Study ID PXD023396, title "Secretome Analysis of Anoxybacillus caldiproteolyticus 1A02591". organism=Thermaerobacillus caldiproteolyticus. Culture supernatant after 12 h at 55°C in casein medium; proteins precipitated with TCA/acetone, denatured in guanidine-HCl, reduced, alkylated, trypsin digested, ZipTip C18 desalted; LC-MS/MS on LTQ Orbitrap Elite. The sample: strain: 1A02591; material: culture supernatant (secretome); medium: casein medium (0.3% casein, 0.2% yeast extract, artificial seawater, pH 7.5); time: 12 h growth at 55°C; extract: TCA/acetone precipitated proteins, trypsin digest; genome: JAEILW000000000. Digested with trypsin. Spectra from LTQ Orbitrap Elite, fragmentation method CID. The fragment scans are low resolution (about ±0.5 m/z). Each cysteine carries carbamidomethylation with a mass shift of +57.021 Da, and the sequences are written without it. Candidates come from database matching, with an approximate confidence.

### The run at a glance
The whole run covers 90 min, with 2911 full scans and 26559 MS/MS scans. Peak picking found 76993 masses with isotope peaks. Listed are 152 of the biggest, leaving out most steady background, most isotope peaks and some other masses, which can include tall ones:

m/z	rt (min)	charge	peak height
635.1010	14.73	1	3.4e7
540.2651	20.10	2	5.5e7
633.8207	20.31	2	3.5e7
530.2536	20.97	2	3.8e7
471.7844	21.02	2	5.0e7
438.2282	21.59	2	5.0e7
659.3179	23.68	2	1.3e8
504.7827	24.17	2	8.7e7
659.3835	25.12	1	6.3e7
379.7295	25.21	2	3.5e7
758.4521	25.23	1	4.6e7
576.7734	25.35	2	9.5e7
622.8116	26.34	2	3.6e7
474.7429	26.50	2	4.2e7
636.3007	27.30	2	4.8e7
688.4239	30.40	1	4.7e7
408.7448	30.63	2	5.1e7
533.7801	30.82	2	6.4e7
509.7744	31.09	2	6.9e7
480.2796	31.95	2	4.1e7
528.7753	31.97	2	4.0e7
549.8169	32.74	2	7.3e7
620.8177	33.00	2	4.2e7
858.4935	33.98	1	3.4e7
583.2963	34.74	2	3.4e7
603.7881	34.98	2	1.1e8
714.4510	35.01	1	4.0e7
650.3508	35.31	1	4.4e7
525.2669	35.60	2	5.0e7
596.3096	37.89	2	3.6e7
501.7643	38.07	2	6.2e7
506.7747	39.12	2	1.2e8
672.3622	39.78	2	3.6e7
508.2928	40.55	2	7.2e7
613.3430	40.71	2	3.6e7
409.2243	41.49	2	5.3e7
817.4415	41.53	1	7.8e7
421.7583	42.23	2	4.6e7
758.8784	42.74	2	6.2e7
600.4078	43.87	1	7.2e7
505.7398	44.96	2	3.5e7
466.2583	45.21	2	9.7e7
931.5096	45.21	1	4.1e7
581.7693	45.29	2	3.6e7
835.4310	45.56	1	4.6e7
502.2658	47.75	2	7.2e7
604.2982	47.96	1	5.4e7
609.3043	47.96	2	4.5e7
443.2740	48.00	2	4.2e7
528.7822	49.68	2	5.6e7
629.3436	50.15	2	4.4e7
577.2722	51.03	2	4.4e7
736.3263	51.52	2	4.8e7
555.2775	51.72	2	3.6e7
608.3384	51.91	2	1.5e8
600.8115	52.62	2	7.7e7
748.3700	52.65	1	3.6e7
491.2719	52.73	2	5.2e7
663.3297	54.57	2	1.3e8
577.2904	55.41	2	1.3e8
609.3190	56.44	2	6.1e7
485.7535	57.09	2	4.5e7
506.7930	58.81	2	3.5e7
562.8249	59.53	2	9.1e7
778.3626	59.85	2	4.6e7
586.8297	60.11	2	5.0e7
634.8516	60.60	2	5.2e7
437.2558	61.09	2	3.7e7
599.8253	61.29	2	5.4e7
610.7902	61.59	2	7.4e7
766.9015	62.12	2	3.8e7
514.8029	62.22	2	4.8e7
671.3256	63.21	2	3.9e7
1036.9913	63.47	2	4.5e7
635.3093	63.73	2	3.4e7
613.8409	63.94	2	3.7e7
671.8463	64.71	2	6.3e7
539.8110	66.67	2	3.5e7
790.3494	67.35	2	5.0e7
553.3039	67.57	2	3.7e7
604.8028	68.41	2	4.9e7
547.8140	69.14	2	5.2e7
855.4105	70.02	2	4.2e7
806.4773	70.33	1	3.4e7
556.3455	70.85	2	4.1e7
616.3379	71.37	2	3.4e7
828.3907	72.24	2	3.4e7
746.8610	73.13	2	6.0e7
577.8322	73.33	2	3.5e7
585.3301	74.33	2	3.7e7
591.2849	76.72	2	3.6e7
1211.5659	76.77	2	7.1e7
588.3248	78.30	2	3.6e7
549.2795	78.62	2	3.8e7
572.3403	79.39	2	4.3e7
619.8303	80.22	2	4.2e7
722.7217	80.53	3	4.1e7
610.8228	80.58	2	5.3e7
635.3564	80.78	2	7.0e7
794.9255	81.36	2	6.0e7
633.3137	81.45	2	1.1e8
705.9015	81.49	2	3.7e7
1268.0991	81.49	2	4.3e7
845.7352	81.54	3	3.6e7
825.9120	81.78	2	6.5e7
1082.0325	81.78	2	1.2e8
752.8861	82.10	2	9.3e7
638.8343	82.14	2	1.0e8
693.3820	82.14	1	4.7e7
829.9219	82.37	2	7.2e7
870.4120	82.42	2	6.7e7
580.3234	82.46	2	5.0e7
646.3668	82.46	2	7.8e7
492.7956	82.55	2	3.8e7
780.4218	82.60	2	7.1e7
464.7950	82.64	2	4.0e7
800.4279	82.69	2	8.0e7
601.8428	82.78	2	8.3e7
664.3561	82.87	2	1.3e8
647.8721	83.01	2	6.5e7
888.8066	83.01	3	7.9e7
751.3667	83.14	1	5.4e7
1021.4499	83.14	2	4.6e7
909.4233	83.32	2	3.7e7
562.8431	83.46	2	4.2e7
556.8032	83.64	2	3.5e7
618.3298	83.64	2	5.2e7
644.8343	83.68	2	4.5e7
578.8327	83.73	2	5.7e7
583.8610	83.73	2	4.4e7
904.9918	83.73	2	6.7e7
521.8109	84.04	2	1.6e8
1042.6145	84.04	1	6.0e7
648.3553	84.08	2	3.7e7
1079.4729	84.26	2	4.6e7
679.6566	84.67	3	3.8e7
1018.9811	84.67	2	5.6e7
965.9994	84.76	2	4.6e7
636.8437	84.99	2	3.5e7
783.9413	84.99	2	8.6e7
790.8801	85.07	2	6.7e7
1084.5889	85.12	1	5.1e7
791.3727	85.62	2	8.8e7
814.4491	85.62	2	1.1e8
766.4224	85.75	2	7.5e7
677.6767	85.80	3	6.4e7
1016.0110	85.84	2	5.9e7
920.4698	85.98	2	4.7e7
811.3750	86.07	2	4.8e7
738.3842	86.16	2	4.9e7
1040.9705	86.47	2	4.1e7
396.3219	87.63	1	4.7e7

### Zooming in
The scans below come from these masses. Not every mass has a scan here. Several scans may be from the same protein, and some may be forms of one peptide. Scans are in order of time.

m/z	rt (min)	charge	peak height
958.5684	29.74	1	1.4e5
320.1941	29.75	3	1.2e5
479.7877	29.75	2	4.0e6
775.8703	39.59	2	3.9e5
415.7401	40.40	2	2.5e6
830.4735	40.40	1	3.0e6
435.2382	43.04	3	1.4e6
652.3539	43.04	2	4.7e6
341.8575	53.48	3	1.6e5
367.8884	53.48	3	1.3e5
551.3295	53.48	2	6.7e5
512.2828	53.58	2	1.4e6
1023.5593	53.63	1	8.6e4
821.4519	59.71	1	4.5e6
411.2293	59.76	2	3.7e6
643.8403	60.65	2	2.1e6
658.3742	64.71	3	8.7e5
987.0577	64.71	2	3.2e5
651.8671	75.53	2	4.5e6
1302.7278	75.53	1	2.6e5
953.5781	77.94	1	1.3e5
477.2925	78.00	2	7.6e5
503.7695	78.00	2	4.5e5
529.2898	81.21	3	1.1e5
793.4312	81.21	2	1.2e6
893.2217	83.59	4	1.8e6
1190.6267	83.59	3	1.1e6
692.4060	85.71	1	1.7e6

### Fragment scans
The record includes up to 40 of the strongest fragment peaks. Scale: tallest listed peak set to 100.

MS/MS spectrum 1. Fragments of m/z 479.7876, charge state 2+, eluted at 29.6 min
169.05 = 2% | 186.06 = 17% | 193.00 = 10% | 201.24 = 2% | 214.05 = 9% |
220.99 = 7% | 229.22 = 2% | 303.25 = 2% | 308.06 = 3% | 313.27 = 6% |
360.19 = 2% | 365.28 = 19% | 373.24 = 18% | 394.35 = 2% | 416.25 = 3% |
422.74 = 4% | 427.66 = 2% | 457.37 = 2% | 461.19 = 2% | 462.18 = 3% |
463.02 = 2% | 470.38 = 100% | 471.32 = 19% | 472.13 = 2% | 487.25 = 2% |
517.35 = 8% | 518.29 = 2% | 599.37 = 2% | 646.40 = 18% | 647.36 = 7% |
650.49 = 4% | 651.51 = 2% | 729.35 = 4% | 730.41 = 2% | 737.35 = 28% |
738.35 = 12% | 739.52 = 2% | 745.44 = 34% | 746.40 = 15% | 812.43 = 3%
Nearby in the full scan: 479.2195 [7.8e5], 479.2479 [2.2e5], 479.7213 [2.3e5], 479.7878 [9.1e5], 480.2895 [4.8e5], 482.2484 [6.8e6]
Ranked matches:
* NVVETLRK - 99%
Protein: ATP synthase subunit alpha (atpA, A0A7W0BYE1, Thermaerobacillus caldiproteolyticus)
Assignments: 303.25 -> y2 | 416.25 -> y3 | 517.35 -> y4 | 646.40 -> y5 | 745.44 -> y6 | 373.24 -> y6^2 | 422.74 -> y7^2 | 214.05 -> b2 | 313.27 -> b3 | 812.43 -> b7 | 186.06 -> a2 | 470.38 -> parent-H2O^2 | 518.29 -> y4 iso1 | 647.36 -> y5 iso1 | 746.40 -> y6 iso1

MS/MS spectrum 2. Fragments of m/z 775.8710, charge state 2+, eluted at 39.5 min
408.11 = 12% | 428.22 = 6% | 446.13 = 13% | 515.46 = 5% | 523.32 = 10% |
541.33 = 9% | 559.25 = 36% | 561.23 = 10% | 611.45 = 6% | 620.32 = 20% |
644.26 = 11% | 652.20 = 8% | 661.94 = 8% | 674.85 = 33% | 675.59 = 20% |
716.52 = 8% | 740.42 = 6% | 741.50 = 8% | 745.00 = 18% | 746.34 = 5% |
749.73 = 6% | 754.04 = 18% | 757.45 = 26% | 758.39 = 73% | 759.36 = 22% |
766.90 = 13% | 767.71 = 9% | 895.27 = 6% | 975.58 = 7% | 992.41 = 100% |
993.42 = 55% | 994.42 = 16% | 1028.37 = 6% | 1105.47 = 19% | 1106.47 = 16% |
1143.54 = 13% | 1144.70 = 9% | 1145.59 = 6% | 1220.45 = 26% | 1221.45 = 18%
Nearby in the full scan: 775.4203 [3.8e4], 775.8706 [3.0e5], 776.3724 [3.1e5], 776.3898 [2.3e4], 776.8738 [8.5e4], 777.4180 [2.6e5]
Ranked matches:
* TTKDLPNEEDFNK - 99%
Protein: ATP synthase subunit alpha (atpA, A0A7W0BYE1, Thermaerobacillus caldiproteolyticus)
Assignments: 408.11 -> y3 | 523.32 -> y4 | 652.20 -> y5 | 895.27 -> y7 | 992.41 -> y8 | 1105.47 -> y9 | 1220.45 -> y10 | 674.85 -> y11^2 | 446.13 -> b4 | 559.25 -> b5 | 1028.37 -> b9 | 1143.54 -> b10 | 716.52 -> y12-H2O^2 | 428.22 -> b4-H2O | 541.33 -> b5-H2O | 766.90 -> parent-H2O^2 | 993.42 -> y8 iso1 | 1106.47 -> y9 iso1 | 1144.70 -> b10 iso1 | 1221.45 -> y10 iso1

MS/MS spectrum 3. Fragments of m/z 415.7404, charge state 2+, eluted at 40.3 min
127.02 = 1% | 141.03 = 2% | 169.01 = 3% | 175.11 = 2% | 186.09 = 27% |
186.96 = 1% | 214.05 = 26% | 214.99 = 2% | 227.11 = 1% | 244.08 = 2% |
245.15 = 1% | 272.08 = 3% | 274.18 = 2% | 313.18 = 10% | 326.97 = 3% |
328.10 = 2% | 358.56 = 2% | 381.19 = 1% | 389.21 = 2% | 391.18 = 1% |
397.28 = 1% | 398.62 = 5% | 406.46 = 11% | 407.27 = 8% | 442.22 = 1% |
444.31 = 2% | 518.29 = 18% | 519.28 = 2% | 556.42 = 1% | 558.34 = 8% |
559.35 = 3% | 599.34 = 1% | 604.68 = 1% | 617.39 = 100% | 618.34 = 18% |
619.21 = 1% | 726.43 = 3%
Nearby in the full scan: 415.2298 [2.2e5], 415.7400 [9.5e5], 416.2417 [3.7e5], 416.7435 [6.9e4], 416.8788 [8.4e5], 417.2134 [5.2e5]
Compared with scan 1, this peptide measures about 128.09 Da lighter. Recurring here: scan 1's b2 and b3. Moved by the same mass: that scan's y2 to 175.11 (y1 here), y4 to 389.21 (y3 here), y5 to 518.29 (y4 here), y6 to 617.39 (y5 here).
Ranked matches:
* NVVETLR - 99%
Protein: ATP synthase subunit alpha (atpA, A0A7W0BYE1, Thermaerobacillus caldiproteolyticus)
Assignments: 175.11 -> y1 | 389.21 -> y3 | 518.29 -> y4 | 617.39 -> y5 | 214.05 -> b2 | 313.18 -> b3 | 186.09 -> a2 | 406.46 -> parent-H2O^2 | 519.28 -> y4 iso1 | 618.34 -> y5 iso1

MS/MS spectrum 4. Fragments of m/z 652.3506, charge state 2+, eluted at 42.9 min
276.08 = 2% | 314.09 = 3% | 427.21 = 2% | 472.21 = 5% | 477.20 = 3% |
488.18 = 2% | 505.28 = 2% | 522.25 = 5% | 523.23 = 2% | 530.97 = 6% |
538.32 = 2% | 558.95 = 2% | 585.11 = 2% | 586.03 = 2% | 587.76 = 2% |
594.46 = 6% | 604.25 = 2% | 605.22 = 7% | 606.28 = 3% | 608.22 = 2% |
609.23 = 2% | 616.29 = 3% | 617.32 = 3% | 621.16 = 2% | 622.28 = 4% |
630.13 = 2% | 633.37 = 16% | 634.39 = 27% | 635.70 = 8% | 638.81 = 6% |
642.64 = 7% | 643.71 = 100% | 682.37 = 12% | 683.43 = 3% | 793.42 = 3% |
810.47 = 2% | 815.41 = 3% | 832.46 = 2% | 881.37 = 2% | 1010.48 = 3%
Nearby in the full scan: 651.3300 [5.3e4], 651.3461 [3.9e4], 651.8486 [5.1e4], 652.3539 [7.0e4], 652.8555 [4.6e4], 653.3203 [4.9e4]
Ranked matches:
* QDLHQPLPVEK - 90%
Protein: ATP synthase subunit alpha (atpA, A0A7W0BYE1, Thermaerobacillus caldiproteolyticus)
Assignments: 472.21 -> y4 | 682.37 -> y6 | 810.47 -> y7 | 530.97 -> y9^2 | 622.28 -> b5 | 832.46 -> b7 | 793.42 -> y7-NH3 | 477.20 -> b4-NH3 | 604.25 -> b5-H2O | 605.22 -> b5-NH3 | 815.41 -> b7-NH3 | 1010.48 -> b9-H2O | 643.71 -> parent-H2O^2 | 606.28 -> b5-NH3 iso1 | 683.43 -> y6 iso1

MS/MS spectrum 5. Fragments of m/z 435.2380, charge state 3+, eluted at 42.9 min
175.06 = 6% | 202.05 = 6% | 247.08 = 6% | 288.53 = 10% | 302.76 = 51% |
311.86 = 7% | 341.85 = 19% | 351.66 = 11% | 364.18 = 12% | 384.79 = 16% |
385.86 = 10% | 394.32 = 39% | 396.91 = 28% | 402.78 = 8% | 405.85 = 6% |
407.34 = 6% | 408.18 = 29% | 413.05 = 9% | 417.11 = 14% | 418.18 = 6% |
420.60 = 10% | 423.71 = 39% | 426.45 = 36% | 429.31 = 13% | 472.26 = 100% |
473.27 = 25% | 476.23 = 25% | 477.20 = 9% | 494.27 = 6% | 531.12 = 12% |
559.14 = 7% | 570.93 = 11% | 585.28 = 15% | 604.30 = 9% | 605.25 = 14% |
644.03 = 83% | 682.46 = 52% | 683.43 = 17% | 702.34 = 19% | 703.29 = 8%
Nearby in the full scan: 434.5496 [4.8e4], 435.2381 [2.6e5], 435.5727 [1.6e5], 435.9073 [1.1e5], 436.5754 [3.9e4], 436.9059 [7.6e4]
The same neutral mass as scan 4, at another charge and at about the same time. Recurring here: scan 4's y4, y6 and y9^2.
Ranked matches:
* QDLHQPLPVEK - 98%
Protein: ATP synthase subunit alpha (atpA, A0A7W0BYE1, Thermaerobacillus caldiproteolyticus)
Assignments: 472.26 -> y4 | 585.28 -> y5 | 682.46 -> y6 | 341.85 -> y6^2 | 405.85 -> y7^2 | 531.12 -> y9^2 | 494.27 -> b4 | 311.86 -> b5^2 | 417.11 -> b7^2 | 396.91 -> y7-H2O^2 | 476.23 -> b4-H2O | 604.30 -> b5-H2O | 302.76 -> b5-H2O^2 | 429.31 -> parent-H2O^3 | 473.27 -> y4 iso1 | 683.43 -> y6 iso1

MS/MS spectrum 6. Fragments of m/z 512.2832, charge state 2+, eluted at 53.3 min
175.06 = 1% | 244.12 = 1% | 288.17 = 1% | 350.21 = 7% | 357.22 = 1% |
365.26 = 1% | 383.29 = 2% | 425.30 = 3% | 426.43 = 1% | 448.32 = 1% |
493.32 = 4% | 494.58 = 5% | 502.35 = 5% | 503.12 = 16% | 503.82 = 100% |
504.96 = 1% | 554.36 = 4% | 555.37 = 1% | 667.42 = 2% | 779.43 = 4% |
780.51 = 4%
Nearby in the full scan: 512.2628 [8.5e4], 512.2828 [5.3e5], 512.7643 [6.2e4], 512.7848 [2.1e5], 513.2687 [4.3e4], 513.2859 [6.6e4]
Ranked matches:
* QDLLEHIR - 99%
Protein: ATP synthase subunit alpha (atpA, A0A7W0BYE1, Thermaerobacillus caldiproteolyticus)
Assignments: 425.30 -> y3 | 554.36 -> y4 | 667.42 -> y5 | 244.12 -> b2 | 357.22 -> b3 | 503.12 -> parent-H2O^2 | 426.43 -> y3 iso1 | 555.37 -> y4 iso1

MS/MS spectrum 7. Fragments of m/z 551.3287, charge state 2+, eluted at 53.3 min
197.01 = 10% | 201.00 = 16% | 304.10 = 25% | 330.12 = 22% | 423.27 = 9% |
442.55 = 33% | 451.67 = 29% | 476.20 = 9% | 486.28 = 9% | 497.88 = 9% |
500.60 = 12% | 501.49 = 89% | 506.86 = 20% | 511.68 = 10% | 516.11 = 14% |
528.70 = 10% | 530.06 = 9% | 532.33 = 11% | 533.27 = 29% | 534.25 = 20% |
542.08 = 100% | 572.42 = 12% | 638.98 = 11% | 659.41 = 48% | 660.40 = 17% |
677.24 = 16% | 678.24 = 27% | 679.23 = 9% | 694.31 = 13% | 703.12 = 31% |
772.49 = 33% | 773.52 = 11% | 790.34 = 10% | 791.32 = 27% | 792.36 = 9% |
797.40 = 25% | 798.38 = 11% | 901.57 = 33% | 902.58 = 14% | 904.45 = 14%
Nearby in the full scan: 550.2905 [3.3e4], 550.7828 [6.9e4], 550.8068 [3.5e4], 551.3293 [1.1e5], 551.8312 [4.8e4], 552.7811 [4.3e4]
Ranked matches:
* AEEISALIKK - 99%
Protein: ATP synthase subunit alpha (atpA, A0A7W0BYE1, Thermaerobacillus caldiproteolyticus)
Assignments: 501.49 -> y4 | 572.42 -> y5 | 659.41 -> y6 | 772.49 -> y7 | 901.57 -> y8 | 201.00 -> b2 | 330.12 -> b3 | 542.08 -> parent-H2O^2 | 660.40 -> y6 iso1 | 773.52 -> y7 iso1 | 902.58 -> y8 iso1

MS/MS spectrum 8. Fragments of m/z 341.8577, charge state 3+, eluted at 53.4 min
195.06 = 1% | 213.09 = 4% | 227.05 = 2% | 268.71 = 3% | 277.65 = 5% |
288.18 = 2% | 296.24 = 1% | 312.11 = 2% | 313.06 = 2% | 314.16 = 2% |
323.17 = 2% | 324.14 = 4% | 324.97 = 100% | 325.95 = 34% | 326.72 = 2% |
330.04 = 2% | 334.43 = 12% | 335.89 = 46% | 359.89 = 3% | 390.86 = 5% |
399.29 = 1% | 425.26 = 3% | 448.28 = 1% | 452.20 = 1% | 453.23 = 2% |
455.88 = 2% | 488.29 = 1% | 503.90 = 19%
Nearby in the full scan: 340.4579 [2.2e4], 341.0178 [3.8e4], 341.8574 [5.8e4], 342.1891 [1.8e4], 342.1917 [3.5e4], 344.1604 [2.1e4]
Ranked matches:
* QDLLEHIR - 99%
Protein: ATP synthase subunit alpha (atpA, A0A7W0BYE1, Thermaerobacillus caldiproteolyticus)
Assignments: 288.18 -> y2 | 213.09 -> y3^2 | 277.65 -> y4^2 | 334.43 -> y5^2 | 390.86 -> y6^2 | 335.89 -> parent-H2O^3

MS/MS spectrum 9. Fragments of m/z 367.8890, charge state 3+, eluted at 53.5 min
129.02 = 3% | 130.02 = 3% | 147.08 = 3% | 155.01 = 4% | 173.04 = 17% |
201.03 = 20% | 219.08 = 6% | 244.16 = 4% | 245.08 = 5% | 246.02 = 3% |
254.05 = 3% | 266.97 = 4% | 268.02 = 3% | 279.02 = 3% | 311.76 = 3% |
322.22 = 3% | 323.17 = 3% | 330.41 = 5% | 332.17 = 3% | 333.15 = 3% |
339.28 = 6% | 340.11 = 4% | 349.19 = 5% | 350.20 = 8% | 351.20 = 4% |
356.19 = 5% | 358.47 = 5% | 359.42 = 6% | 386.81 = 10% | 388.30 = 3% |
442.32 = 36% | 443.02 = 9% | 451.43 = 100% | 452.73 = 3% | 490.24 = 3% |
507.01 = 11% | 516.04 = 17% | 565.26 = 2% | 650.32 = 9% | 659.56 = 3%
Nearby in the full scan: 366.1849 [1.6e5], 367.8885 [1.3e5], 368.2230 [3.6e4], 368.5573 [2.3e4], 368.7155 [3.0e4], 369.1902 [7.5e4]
Ranked matches:
* AEEISALIKK - 99%
Protein: ATP synthase subunit alpha (atpA, A0A7W0BYE1, Thermaerobacillus caldiproteolyticus)
Assignments: 147.08 -> y1 | 388.30 -> y3 | 659.56 -> y6 | 386.81 -> y7^2 | 451.43 -> y8^2 | 516.04 -> y9^2 | 201.03 -> b2 | 442.32 -> y8-H2O^2 | 507.01 -> y9-H2O^2 | 173.04 -> a2 | 443.02 -> b4 or y8-NH3^2

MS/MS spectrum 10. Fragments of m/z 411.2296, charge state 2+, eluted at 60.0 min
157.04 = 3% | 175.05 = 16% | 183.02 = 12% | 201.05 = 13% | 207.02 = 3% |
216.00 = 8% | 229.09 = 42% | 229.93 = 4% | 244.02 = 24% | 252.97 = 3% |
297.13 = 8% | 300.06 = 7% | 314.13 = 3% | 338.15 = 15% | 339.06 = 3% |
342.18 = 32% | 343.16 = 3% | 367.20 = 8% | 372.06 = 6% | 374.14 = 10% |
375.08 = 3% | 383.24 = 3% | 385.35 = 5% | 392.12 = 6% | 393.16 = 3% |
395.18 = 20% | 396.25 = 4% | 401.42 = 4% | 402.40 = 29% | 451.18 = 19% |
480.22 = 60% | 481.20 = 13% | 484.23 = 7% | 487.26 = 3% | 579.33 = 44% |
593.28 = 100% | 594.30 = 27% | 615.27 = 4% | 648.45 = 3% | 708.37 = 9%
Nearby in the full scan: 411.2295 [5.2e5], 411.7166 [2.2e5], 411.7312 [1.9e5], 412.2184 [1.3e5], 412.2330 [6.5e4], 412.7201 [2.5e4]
Ranked matches:
* LDLAAYR - 99%
Protein: ATP synthase subunit alpha (atpA, A0A7W0BYE1, Thermaerobacillus caldiproteolyticus)
Assignments: 175.05 -> y1 | 338.15 -> y2 | 480.22 -> y4 | 593.28 -> y5 | 297.13 -> y5^2 | 708.37 -> y6 | 229.09 -> b2 | 342.18 -> b3 | 484.23 -> b5 | 157.04 -> y1-H2O | 392.12 -> y3-NH3 | 395.18 -> b4-H2O | 201.05 -> a2 | 314.13 -> a3 | 402.40 -> parent-H2O^2 | 396.25 -> b4-H2O iso1 | 481.20 -> y4 iso1 | 594.30 -> y5 iso1

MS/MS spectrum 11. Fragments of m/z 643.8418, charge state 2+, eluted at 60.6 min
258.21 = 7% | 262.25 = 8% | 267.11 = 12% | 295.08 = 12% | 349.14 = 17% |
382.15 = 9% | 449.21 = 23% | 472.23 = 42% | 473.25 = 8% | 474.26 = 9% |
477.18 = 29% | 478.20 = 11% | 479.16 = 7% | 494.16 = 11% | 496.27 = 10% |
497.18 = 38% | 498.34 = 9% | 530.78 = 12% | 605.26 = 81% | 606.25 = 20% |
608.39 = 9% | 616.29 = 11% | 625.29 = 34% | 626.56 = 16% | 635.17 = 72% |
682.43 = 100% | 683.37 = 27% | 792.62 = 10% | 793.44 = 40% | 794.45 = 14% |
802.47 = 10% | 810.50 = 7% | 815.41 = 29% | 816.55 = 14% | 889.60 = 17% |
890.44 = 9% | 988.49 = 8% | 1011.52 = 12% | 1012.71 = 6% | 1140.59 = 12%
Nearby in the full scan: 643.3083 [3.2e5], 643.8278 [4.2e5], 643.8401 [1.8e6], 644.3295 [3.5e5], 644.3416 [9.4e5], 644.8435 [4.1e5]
Relative to scan 4, the neutral mass is about 17.02 Da lighter. Shared peaks include that scan's y4, y6, y7 and y9^2. Shifted by that mass: scan 4's b5 to 605.26, b7 to 815.41.
Ranked matches:
* (pyro)-QDLHQPLPVEK - 99%
Protein: ATP synthase subunit alpha (atpA, A0A7W0BYE1, Thermaerobacillus caldiproteolyticus)
Assignments: 472.23 -> y4 | 682.43 -> y6 | 810.50 -> y7 | 474.26 -> y8^2 | 530.78 -> y9^2 | 477.18 -> b4 | 605.26 -> b5 | 815.41 -> b7 | 1011.52 -> b9 | 1140.59 -> b10 | 258.21 -> y2-H2O | 793.44 -> y7-NH3 | 449.21 -> a4 | 635.17 -> parent-H2O^2 | 473.25 -> y4 iso1 | 478.20 -> b4 iso1 | 606.25 -> b5 iso1 | 683.37 -> y6 iso1 | 794.45 -> y7-NH3 iso1 | 816.55 -> b7 iso1 | 1012.71 -> b9 iso1

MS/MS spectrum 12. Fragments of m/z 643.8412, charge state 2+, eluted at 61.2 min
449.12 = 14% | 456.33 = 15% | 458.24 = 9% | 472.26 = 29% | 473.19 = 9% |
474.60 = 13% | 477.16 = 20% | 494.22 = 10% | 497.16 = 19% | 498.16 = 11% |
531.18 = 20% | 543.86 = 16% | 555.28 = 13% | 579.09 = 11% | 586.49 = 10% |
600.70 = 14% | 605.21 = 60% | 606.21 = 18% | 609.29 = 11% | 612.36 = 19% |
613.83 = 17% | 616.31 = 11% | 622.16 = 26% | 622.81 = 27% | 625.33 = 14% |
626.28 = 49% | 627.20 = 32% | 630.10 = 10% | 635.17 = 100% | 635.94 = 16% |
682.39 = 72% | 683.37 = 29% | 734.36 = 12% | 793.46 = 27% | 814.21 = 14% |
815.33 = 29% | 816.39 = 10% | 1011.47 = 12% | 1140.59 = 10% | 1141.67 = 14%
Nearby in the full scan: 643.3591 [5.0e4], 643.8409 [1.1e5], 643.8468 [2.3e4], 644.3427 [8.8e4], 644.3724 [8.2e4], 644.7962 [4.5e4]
The same precursor as scan 11. Recurring here: scan 11's b4, b5, b7, b9, b10, y4 and y6.
Ranked matches:
* (pyro)-QDLHQPLPVEK - 99%
Protein: ATP synthase subunit alpha (atpA, A0A7W0BYE1, Thermaerobacillus caldiproteolyticus)
Assignments: 472.26 -> y4 | 682.39 -> y6 | 477.16 -> b4 | 605.21 -> b5 | 815.33 -> b7 | 1011.47 -> b9 | 1140.59 -> b10 | 449.12 -> a4 | 635.17 -> parent-H2O^2 | 473.19 -> y4 iso1 | 606.21 -> b5 iso1 | 683.37 -> y6 iso1 | 816.39 -> b7 iso1

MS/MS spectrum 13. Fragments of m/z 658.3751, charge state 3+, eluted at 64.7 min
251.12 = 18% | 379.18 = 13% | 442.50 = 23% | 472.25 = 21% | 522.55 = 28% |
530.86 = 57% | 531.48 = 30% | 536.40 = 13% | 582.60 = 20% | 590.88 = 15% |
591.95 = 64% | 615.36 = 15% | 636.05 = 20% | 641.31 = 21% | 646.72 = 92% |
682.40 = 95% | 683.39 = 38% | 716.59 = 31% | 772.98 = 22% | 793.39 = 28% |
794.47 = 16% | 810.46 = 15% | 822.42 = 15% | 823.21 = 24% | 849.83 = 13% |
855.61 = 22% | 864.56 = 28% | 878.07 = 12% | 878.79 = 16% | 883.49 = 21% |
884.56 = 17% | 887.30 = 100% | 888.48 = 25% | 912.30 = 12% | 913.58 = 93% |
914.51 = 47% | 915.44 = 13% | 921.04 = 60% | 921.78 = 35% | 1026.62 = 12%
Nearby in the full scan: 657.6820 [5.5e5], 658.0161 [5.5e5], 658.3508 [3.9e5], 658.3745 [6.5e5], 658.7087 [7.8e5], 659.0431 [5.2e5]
Against scan 5, this peptide measures about 669.41 Da heavier. The peaks in common include scan 5's y4, y6 and y9^2. Shifted by that mass, divided by the ion's charge: scan 5's b5^2 to 646.72 (b11^2 here).
Ranked matches:
* TVEVLKQDLHQPLPVEK - 99%
Protein: ATP synthase subunit alpha (atpA, A0A7W0BYE1, Thermaerobacillus caldiproteolyticus)
Assignments: 472.25 -> y4 | 682.40 -> y6 | 810.46 -> y7 | 530.86 -> y9^2 | 716.59 -> y12^2 | 772.98 -> y13^2 | 822.42 -> y14^2 | 887.30 -> y15^2 | 591.95 -> y15^3 | 913.58 -> b8 | 1026.62 -> b9 | 582.60 -> b10^2 | 646.72 -> b11^2 | 849.83 -> b15^2 | 793.39 -> y7-NH3 | 878.07 -> y15-H2O^2 | 683.39 -> y6 iso1 | 794.47 -> y7-NH3 iso1 | 914.51 -> b8 iso1

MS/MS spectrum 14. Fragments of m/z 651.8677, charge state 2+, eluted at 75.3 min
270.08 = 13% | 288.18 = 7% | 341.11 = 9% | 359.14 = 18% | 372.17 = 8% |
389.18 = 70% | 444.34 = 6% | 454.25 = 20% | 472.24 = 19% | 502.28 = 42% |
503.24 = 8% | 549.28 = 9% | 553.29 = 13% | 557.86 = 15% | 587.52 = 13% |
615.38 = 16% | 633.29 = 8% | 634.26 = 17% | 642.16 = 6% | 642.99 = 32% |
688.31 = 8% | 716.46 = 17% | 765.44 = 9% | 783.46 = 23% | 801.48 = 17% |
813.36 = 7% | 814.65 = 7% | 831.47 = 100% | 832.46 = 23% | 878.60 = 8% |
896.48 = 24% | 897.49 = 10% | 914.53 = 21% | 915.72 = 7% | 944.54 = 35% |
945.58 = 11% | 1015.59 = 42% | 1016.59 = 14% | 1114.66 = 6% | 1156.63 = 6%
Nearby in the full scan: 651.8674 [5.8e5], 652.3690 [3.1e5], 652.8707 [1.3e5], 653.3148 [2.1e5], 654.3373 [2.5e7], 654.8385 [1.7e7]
Ranked matches:
* TSVAIDTIINQK - 99%
Protein: ATP synthase subunit alpha (atpA, A0A7W0BYE1, Thermaerobacillus caldiproteolyticus)
Assignments: 389.18 -> y3 | 502.28 -> y4 | 615.38 -> y5 | 716.46 -> y6 | 831.47 -> y7 | 944.54 -> y8 | 1015.59 -> y9 | 1114.66 -> y10 | 557.86 -> y10^2 | 288.18 -> b3 | 359.14 -> b4 | 472.24 -> b5 | 688.31 -> b7 | 801.48 -> b8 | 914.53 -> b9 | 1156.63 -> b11 | 372.17 -> y3-NH3 | 813.36 -> y7-H2O | 270.08 -> b3-H2O | 341.11 -> b4-H2O | 454.25 -> b5-H2O | 783.46 -> b8-H2O | 896.48 -> b9-H2O | 444.34 -> a5 | 642.99 -> parent-H2O^2 | 503.24 -> y4 iso1 | 832.46 -> y7 iso1 | 897.49 -> b9-H2O iso1 | 915.72 -> b9 iso1 | 945.58 -> y8 iso1 | 1016.59 -> y9 iso1

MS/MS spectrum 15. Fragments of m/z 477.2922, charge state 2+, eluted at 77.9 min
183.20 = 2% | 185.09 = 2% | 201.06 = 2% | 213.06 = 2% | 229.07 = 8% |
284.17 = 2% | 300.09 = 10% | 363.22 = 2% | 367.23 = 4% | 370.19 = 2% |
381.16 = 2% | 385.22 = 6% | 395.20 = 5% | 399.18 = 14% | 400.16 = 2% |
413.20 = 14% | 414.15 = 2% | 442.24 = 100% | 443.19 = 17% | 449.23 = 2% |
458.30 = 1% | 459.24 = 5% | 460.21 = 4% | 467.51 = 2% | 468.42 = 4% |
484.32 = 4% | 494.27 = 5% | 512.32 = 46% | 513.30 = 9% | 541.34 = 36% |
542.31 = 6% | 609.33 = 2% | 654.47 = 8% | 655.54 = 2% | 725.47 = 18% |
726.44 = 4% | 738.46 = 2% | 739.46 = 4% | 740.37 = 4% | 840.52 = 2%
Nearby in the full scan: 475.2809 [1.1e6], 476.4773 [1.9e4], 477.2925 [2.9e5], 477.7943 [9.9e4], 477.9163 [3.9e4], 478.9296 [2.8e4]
Ranked matches:
* IDALVPIGR - 99%
Protein: ATP synthase subunit alpha (atpA, A0A7W0BYE1, Thermaerobacillus caldiproteolyticus)
Assignments: 442.24 -> y4 | 541.34 -> y5 | 654.47 -> y6 | 725.47 -> y7 | 840.52 -> y8 | 229.07 -> b2 | 300.09 -> b3 | 413.20 -> b4 | 512.32 -> b5 | 609.33 -> b6 | 395.20 -> b4-H2O | 494.27 -> b5-H2O | 201.06 -> a2 | 385.22 -> a4 | 484.32 -> a5 | 468.42 -> parent-H2O^2 | 414.15 -> b4 iso1 | 443.19 -> y4 iso1 | 513.30 -> b5 iso1 | 542.31 -> y5 iso1 | 655.54 -> y6 iso1 | 726.44 -> y7 iso1

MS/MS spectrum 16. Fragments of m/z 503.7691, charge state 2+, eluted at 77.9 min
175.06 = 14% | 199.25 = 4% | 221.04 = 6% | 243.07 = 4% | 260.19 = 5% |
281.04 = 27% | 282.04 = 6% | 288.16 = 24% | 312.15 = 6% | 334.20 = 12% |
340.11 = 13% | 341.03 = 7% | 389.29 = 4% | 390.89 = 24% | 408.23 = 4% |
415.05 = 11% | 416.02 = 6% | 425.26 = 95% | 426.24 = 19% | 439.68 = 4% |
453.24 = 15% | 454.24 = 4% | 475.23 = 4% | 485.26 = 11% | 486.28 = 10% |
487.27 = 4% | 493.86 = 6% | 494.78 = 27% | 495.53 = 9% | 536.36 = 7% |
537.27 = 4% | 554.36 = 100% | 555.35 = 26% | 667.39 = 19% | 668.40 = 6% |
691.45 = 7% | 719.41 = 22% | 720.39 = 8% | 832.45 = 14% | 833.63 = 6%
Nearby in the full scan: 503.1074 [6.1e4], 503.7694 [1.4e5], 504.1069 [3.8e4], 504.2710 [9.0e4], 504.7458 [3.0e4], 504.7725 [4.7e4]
Against scan 8, the neutral mass is about 17.03 Da lighter. Shared peaks include that scan's y2, y5^2 and y6^2.
Ranked matches:
* (pyro)-QDLLEHIR - 99%
Protein: ATP synthase subunit alpha (atpA, A0A7W0BYE1, Thermaerobacillus caldiproteolyticus)
Assignments: 175.06 -> y1 | 288.16 -> y2 | 425.26 -> y3 | 554.36 -> y4 | 667.39 -> y5 | 334.20 -> y5^2 | 390.89 -> y6^2 | 340.11 -> b3 | 453.24 -> b4 | 719.41 -> b6 | 832.45 -> b7 | 408.23 -> y3-NH3 | 536.36 -> y4-H2O | 312.15 -> a3 | 494.78 -> parent-H2O^2 | 426.24 -> y3 iso1 | 454.24 -> b4 iso1 | 555.35 -> y4 iso1 | 668.40 -> y5 iso1 | 720.39 -> b6 iso1 | 833.63 -> b7 iso1

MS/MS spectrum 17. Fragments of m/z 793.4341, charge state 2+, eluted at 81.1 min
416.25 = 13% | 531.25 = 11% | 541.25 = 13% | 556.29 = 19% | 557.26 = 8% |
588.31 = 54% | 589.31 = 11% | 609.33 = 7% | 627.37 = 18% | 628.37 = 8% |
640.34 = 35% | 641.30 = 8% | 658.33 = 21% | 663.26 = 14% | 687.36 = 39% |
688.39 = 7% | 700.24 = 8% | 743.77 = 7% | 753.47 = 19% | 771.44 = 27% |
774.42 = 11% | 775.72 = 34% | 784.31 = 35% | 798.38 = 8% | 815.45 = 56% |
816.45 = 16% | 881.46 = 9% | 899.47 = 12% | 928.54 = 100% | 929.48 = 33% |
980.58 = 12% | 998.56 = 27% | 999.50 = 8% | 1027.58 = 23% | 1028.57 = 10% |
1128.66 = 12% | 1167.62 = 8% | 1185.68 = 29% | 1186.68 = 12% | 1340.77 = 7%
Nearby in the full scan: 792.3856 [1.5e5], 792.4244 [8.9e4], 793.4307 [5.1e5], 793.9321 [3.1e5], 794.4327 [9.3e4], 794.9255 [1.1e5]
Ranked matches:
* VSDVGTVIQVGDGIAR - 99%
Protein: ATP synthase subunit alpha (atpA, A0A7W0BYE1, Thermaerobacillus caldiproteolyticus)
Assignments: 416.25 -> y4 | 531.25 -> y5 | 588.31 -> y6 | 687.36 -> y7 | 815.45 -> y8 | 928.54 -> y9 | 1027.58 -> y10 | 1128.66 -> y11 | 1185.68 -> y12 | 700.24 -> y14^2 | 743.77 -> y15^2 | 658.33 -> b7 | 771.44 -> b8 | 899.47 -> b9 | 998.56 -> b10 | 1340.77 -> b14 | 798.38 -> y8-NH3 | 1167.62 -> y12-H2O | 541.25 -> b6-H2O | 640.34 -> b7-H2O | 753.47 -> b8-H2O | 881.46 -> b9-H2O | 980.58 -> b10-H2O | 784.31 -> parent-H2O^2 | 589.31 -> y6 iso1 | 641.30 -> b7-H2O iso1 | 688.39 -> y7 iso1 | 816.45 -> y8 iso1 | 929.48 -> y9 iso1 | 999.50 -> b10 iso1 | 1028.57 -> y10 iso1 | 1186.68 -> y12 iso1

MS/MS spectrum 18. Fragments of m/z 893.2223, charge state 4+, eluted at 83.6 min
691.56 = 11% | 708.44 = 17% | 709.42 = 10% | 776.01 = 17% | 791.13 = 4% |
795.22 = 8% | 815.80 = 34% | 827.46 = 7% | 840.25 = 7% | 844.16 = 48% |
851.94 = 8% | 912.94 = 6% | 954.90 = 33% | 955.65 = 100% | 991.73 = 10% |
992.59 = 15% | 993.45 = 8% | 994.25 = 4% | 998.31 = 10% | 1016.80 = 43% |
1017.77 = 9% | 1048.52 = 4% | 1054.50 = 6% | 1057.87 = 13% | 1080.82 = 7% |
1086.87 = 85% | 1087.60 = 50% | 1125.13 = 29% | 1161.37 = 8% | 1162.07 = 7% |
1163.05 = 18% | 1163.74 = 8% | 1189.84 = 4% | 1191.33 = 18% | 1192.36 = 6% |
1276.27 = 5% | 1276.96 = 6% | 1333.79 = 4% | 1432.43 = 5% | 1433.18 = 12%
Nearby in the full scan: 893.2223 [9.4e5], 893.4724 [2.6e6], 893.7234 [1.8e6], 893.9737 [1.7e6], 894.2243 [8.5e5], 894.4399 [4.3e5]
Ranked matches:
* VVNPLGQPVDGLGPIETTETRPIESPAPGVMDRK - 90%
Protein: ATP synthase subunit alpha (atpA, A0A7W0BYE1, Thermaerobacillus caldiproteolyticus)
Assignments: 827.46 -> y15^2 | 1057.87 -> y19^2 | 1163.05 -> y21^2 | 1191.33 -> y22^2 | 1276.27 -> y24^2 | 1333.79 -> y25^2 | 954.90 -> y27^3 | 1016.80 -> y29^3 | 1054.50 -> y30^3 | 1086.87 -> y31^3 | 708.44 -> b7 | 1189.84 -> b12 | 844.16 -> b17^2 | 1087.60 -> b21^2 | 1433.18 -> b28^2 | 709.42 -> b7 iso1

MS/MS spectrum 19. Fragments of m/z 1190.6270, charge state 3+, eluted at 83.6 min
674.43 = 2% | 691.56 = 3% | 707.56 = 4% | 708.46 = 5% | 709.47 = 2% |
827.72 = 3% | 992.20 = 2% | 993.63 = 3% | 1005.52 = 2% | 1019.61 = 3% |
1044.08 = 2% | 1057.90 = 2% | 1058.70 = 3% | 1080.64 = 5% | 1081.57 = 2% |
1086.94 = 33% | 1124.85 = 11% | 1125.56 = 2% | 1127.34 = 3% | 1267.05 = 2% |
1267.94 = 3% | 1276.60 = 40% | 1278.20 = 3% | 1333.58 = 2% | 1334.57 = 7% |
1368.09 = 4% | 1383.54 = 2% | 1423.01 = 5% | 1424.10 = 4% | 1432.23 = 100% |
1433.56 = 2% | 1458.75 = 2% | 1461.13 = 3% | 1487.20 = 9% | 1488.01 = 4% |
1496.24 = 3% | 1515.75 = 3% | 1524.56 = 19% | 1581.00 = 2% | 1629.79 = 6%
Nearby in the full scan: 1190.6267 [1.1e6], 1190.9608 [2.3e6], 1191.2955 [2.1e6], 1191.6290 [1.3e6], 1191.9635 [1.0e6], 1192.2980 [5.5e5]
The same neutral mass as scan 18, at another charge and at about the same time. Recurring here: that scan's b7, b28^2, y15^2, y24^2 and y31^3.
Ranked matches:
* VVNPLGQPVDGLGPIETTETRPIESPAPGVMDRK - 90%
Protein: ATP synthase subunit alpha (atpA, A0A7W0BYE1, Thermaerobacillus caldiproteolyticus)
Assignments: 827.72 -> y15^2 | 1276.60 -> y24^2 | 1432.23 -> y27^2 | 1524.56 -> y29^2 | 1086.94 -> y31^3 | 1124.85 -> y32^3 | 708.46 -> b7 | 1019.61 -> b10 | 1433.56 -> b28^2 | 1058.70 -> b11-H2O | 1487.20 -> y28-NH3^2 or y28-H2O^2 | 709.47 -> b7 iso1

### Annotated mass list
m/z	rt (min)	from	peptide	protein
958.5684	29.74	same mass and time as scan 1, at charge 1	NVVETLRK	atpA
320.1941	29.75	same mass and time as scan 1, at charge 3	NVVETLRK	atpA
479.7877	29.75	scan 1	NVVETLRK	atpA
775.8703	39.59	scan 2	TTKDLPNEEDFNK	atpA
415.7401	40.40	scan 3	NVVETLR	atpA
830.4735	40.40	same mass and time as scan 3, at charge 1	NVVETLR	atpA
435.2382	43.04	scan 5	QDLHQPLPVEK	atpA
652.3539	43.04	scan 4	QDLHQPLPVEK	atpA
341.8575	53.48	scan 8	QDLLEHIR	atpA
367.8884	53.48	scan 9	AEEISALIKK	atpA
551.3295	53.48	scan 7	AEEISALIKK	atpA
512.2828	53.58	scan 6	QDLLEHIR	atpA
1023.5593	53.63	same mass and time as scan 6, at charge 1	QDLLEHIR	atpA
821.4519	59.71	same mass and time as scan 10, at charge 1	LDLAAYR	atpA
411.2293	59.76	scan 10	LDLAAYR	atpA
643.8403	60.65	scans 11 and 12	(pyro)-QDLHQPLPVEK	atpA
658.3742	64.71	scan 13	TVEVLKQDLHQPLPVEK	atpA
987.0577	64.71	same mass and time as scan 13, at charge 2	TVEVLKQDLHQPLPVEK	atpA
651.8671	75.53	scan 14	TSVAIDTIINQK	atpA
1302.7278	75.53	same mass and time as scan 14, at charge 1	TSVAIDTIINQK	atpA
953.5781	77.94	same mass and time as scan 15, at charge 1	IDALVPIGR	atpA
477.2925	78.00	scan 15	IDALVPIGR	atpA
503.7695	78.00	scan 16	(pyro)-QDLLEHIR	atpA
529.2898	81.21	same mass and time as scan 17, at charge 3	VSDVGTVIQVGDGIAR	atpA
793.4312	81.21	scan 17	VSDVGTVIQVGDGIAR	atpA
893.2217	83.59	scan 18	VVNPLGQPVDGLGPIETTETRPIESPAPGVMDRK	atpA
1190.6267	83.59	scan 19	VVNPLGQPVDGLGPIETTETRPIESPAPGVMDRK	atpA
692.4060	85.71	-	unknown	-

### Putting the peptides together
- Scans 1, 2, 3, 4, 5, 6, 7, 8, 9, 10, 11, 12, 13, 14, 15, 16, 17, 18 and 19: 12 peptides of ATP synthase subunit alpha (atpA, A0A7W0BYE1, Thermaerobacillus caldiproteolyticus). These scans cover residues 5-14, 25-40, 107-140, 153-161, 176-187, 207-214, 384-390, 416-432 and 469-489 of its 502 residues.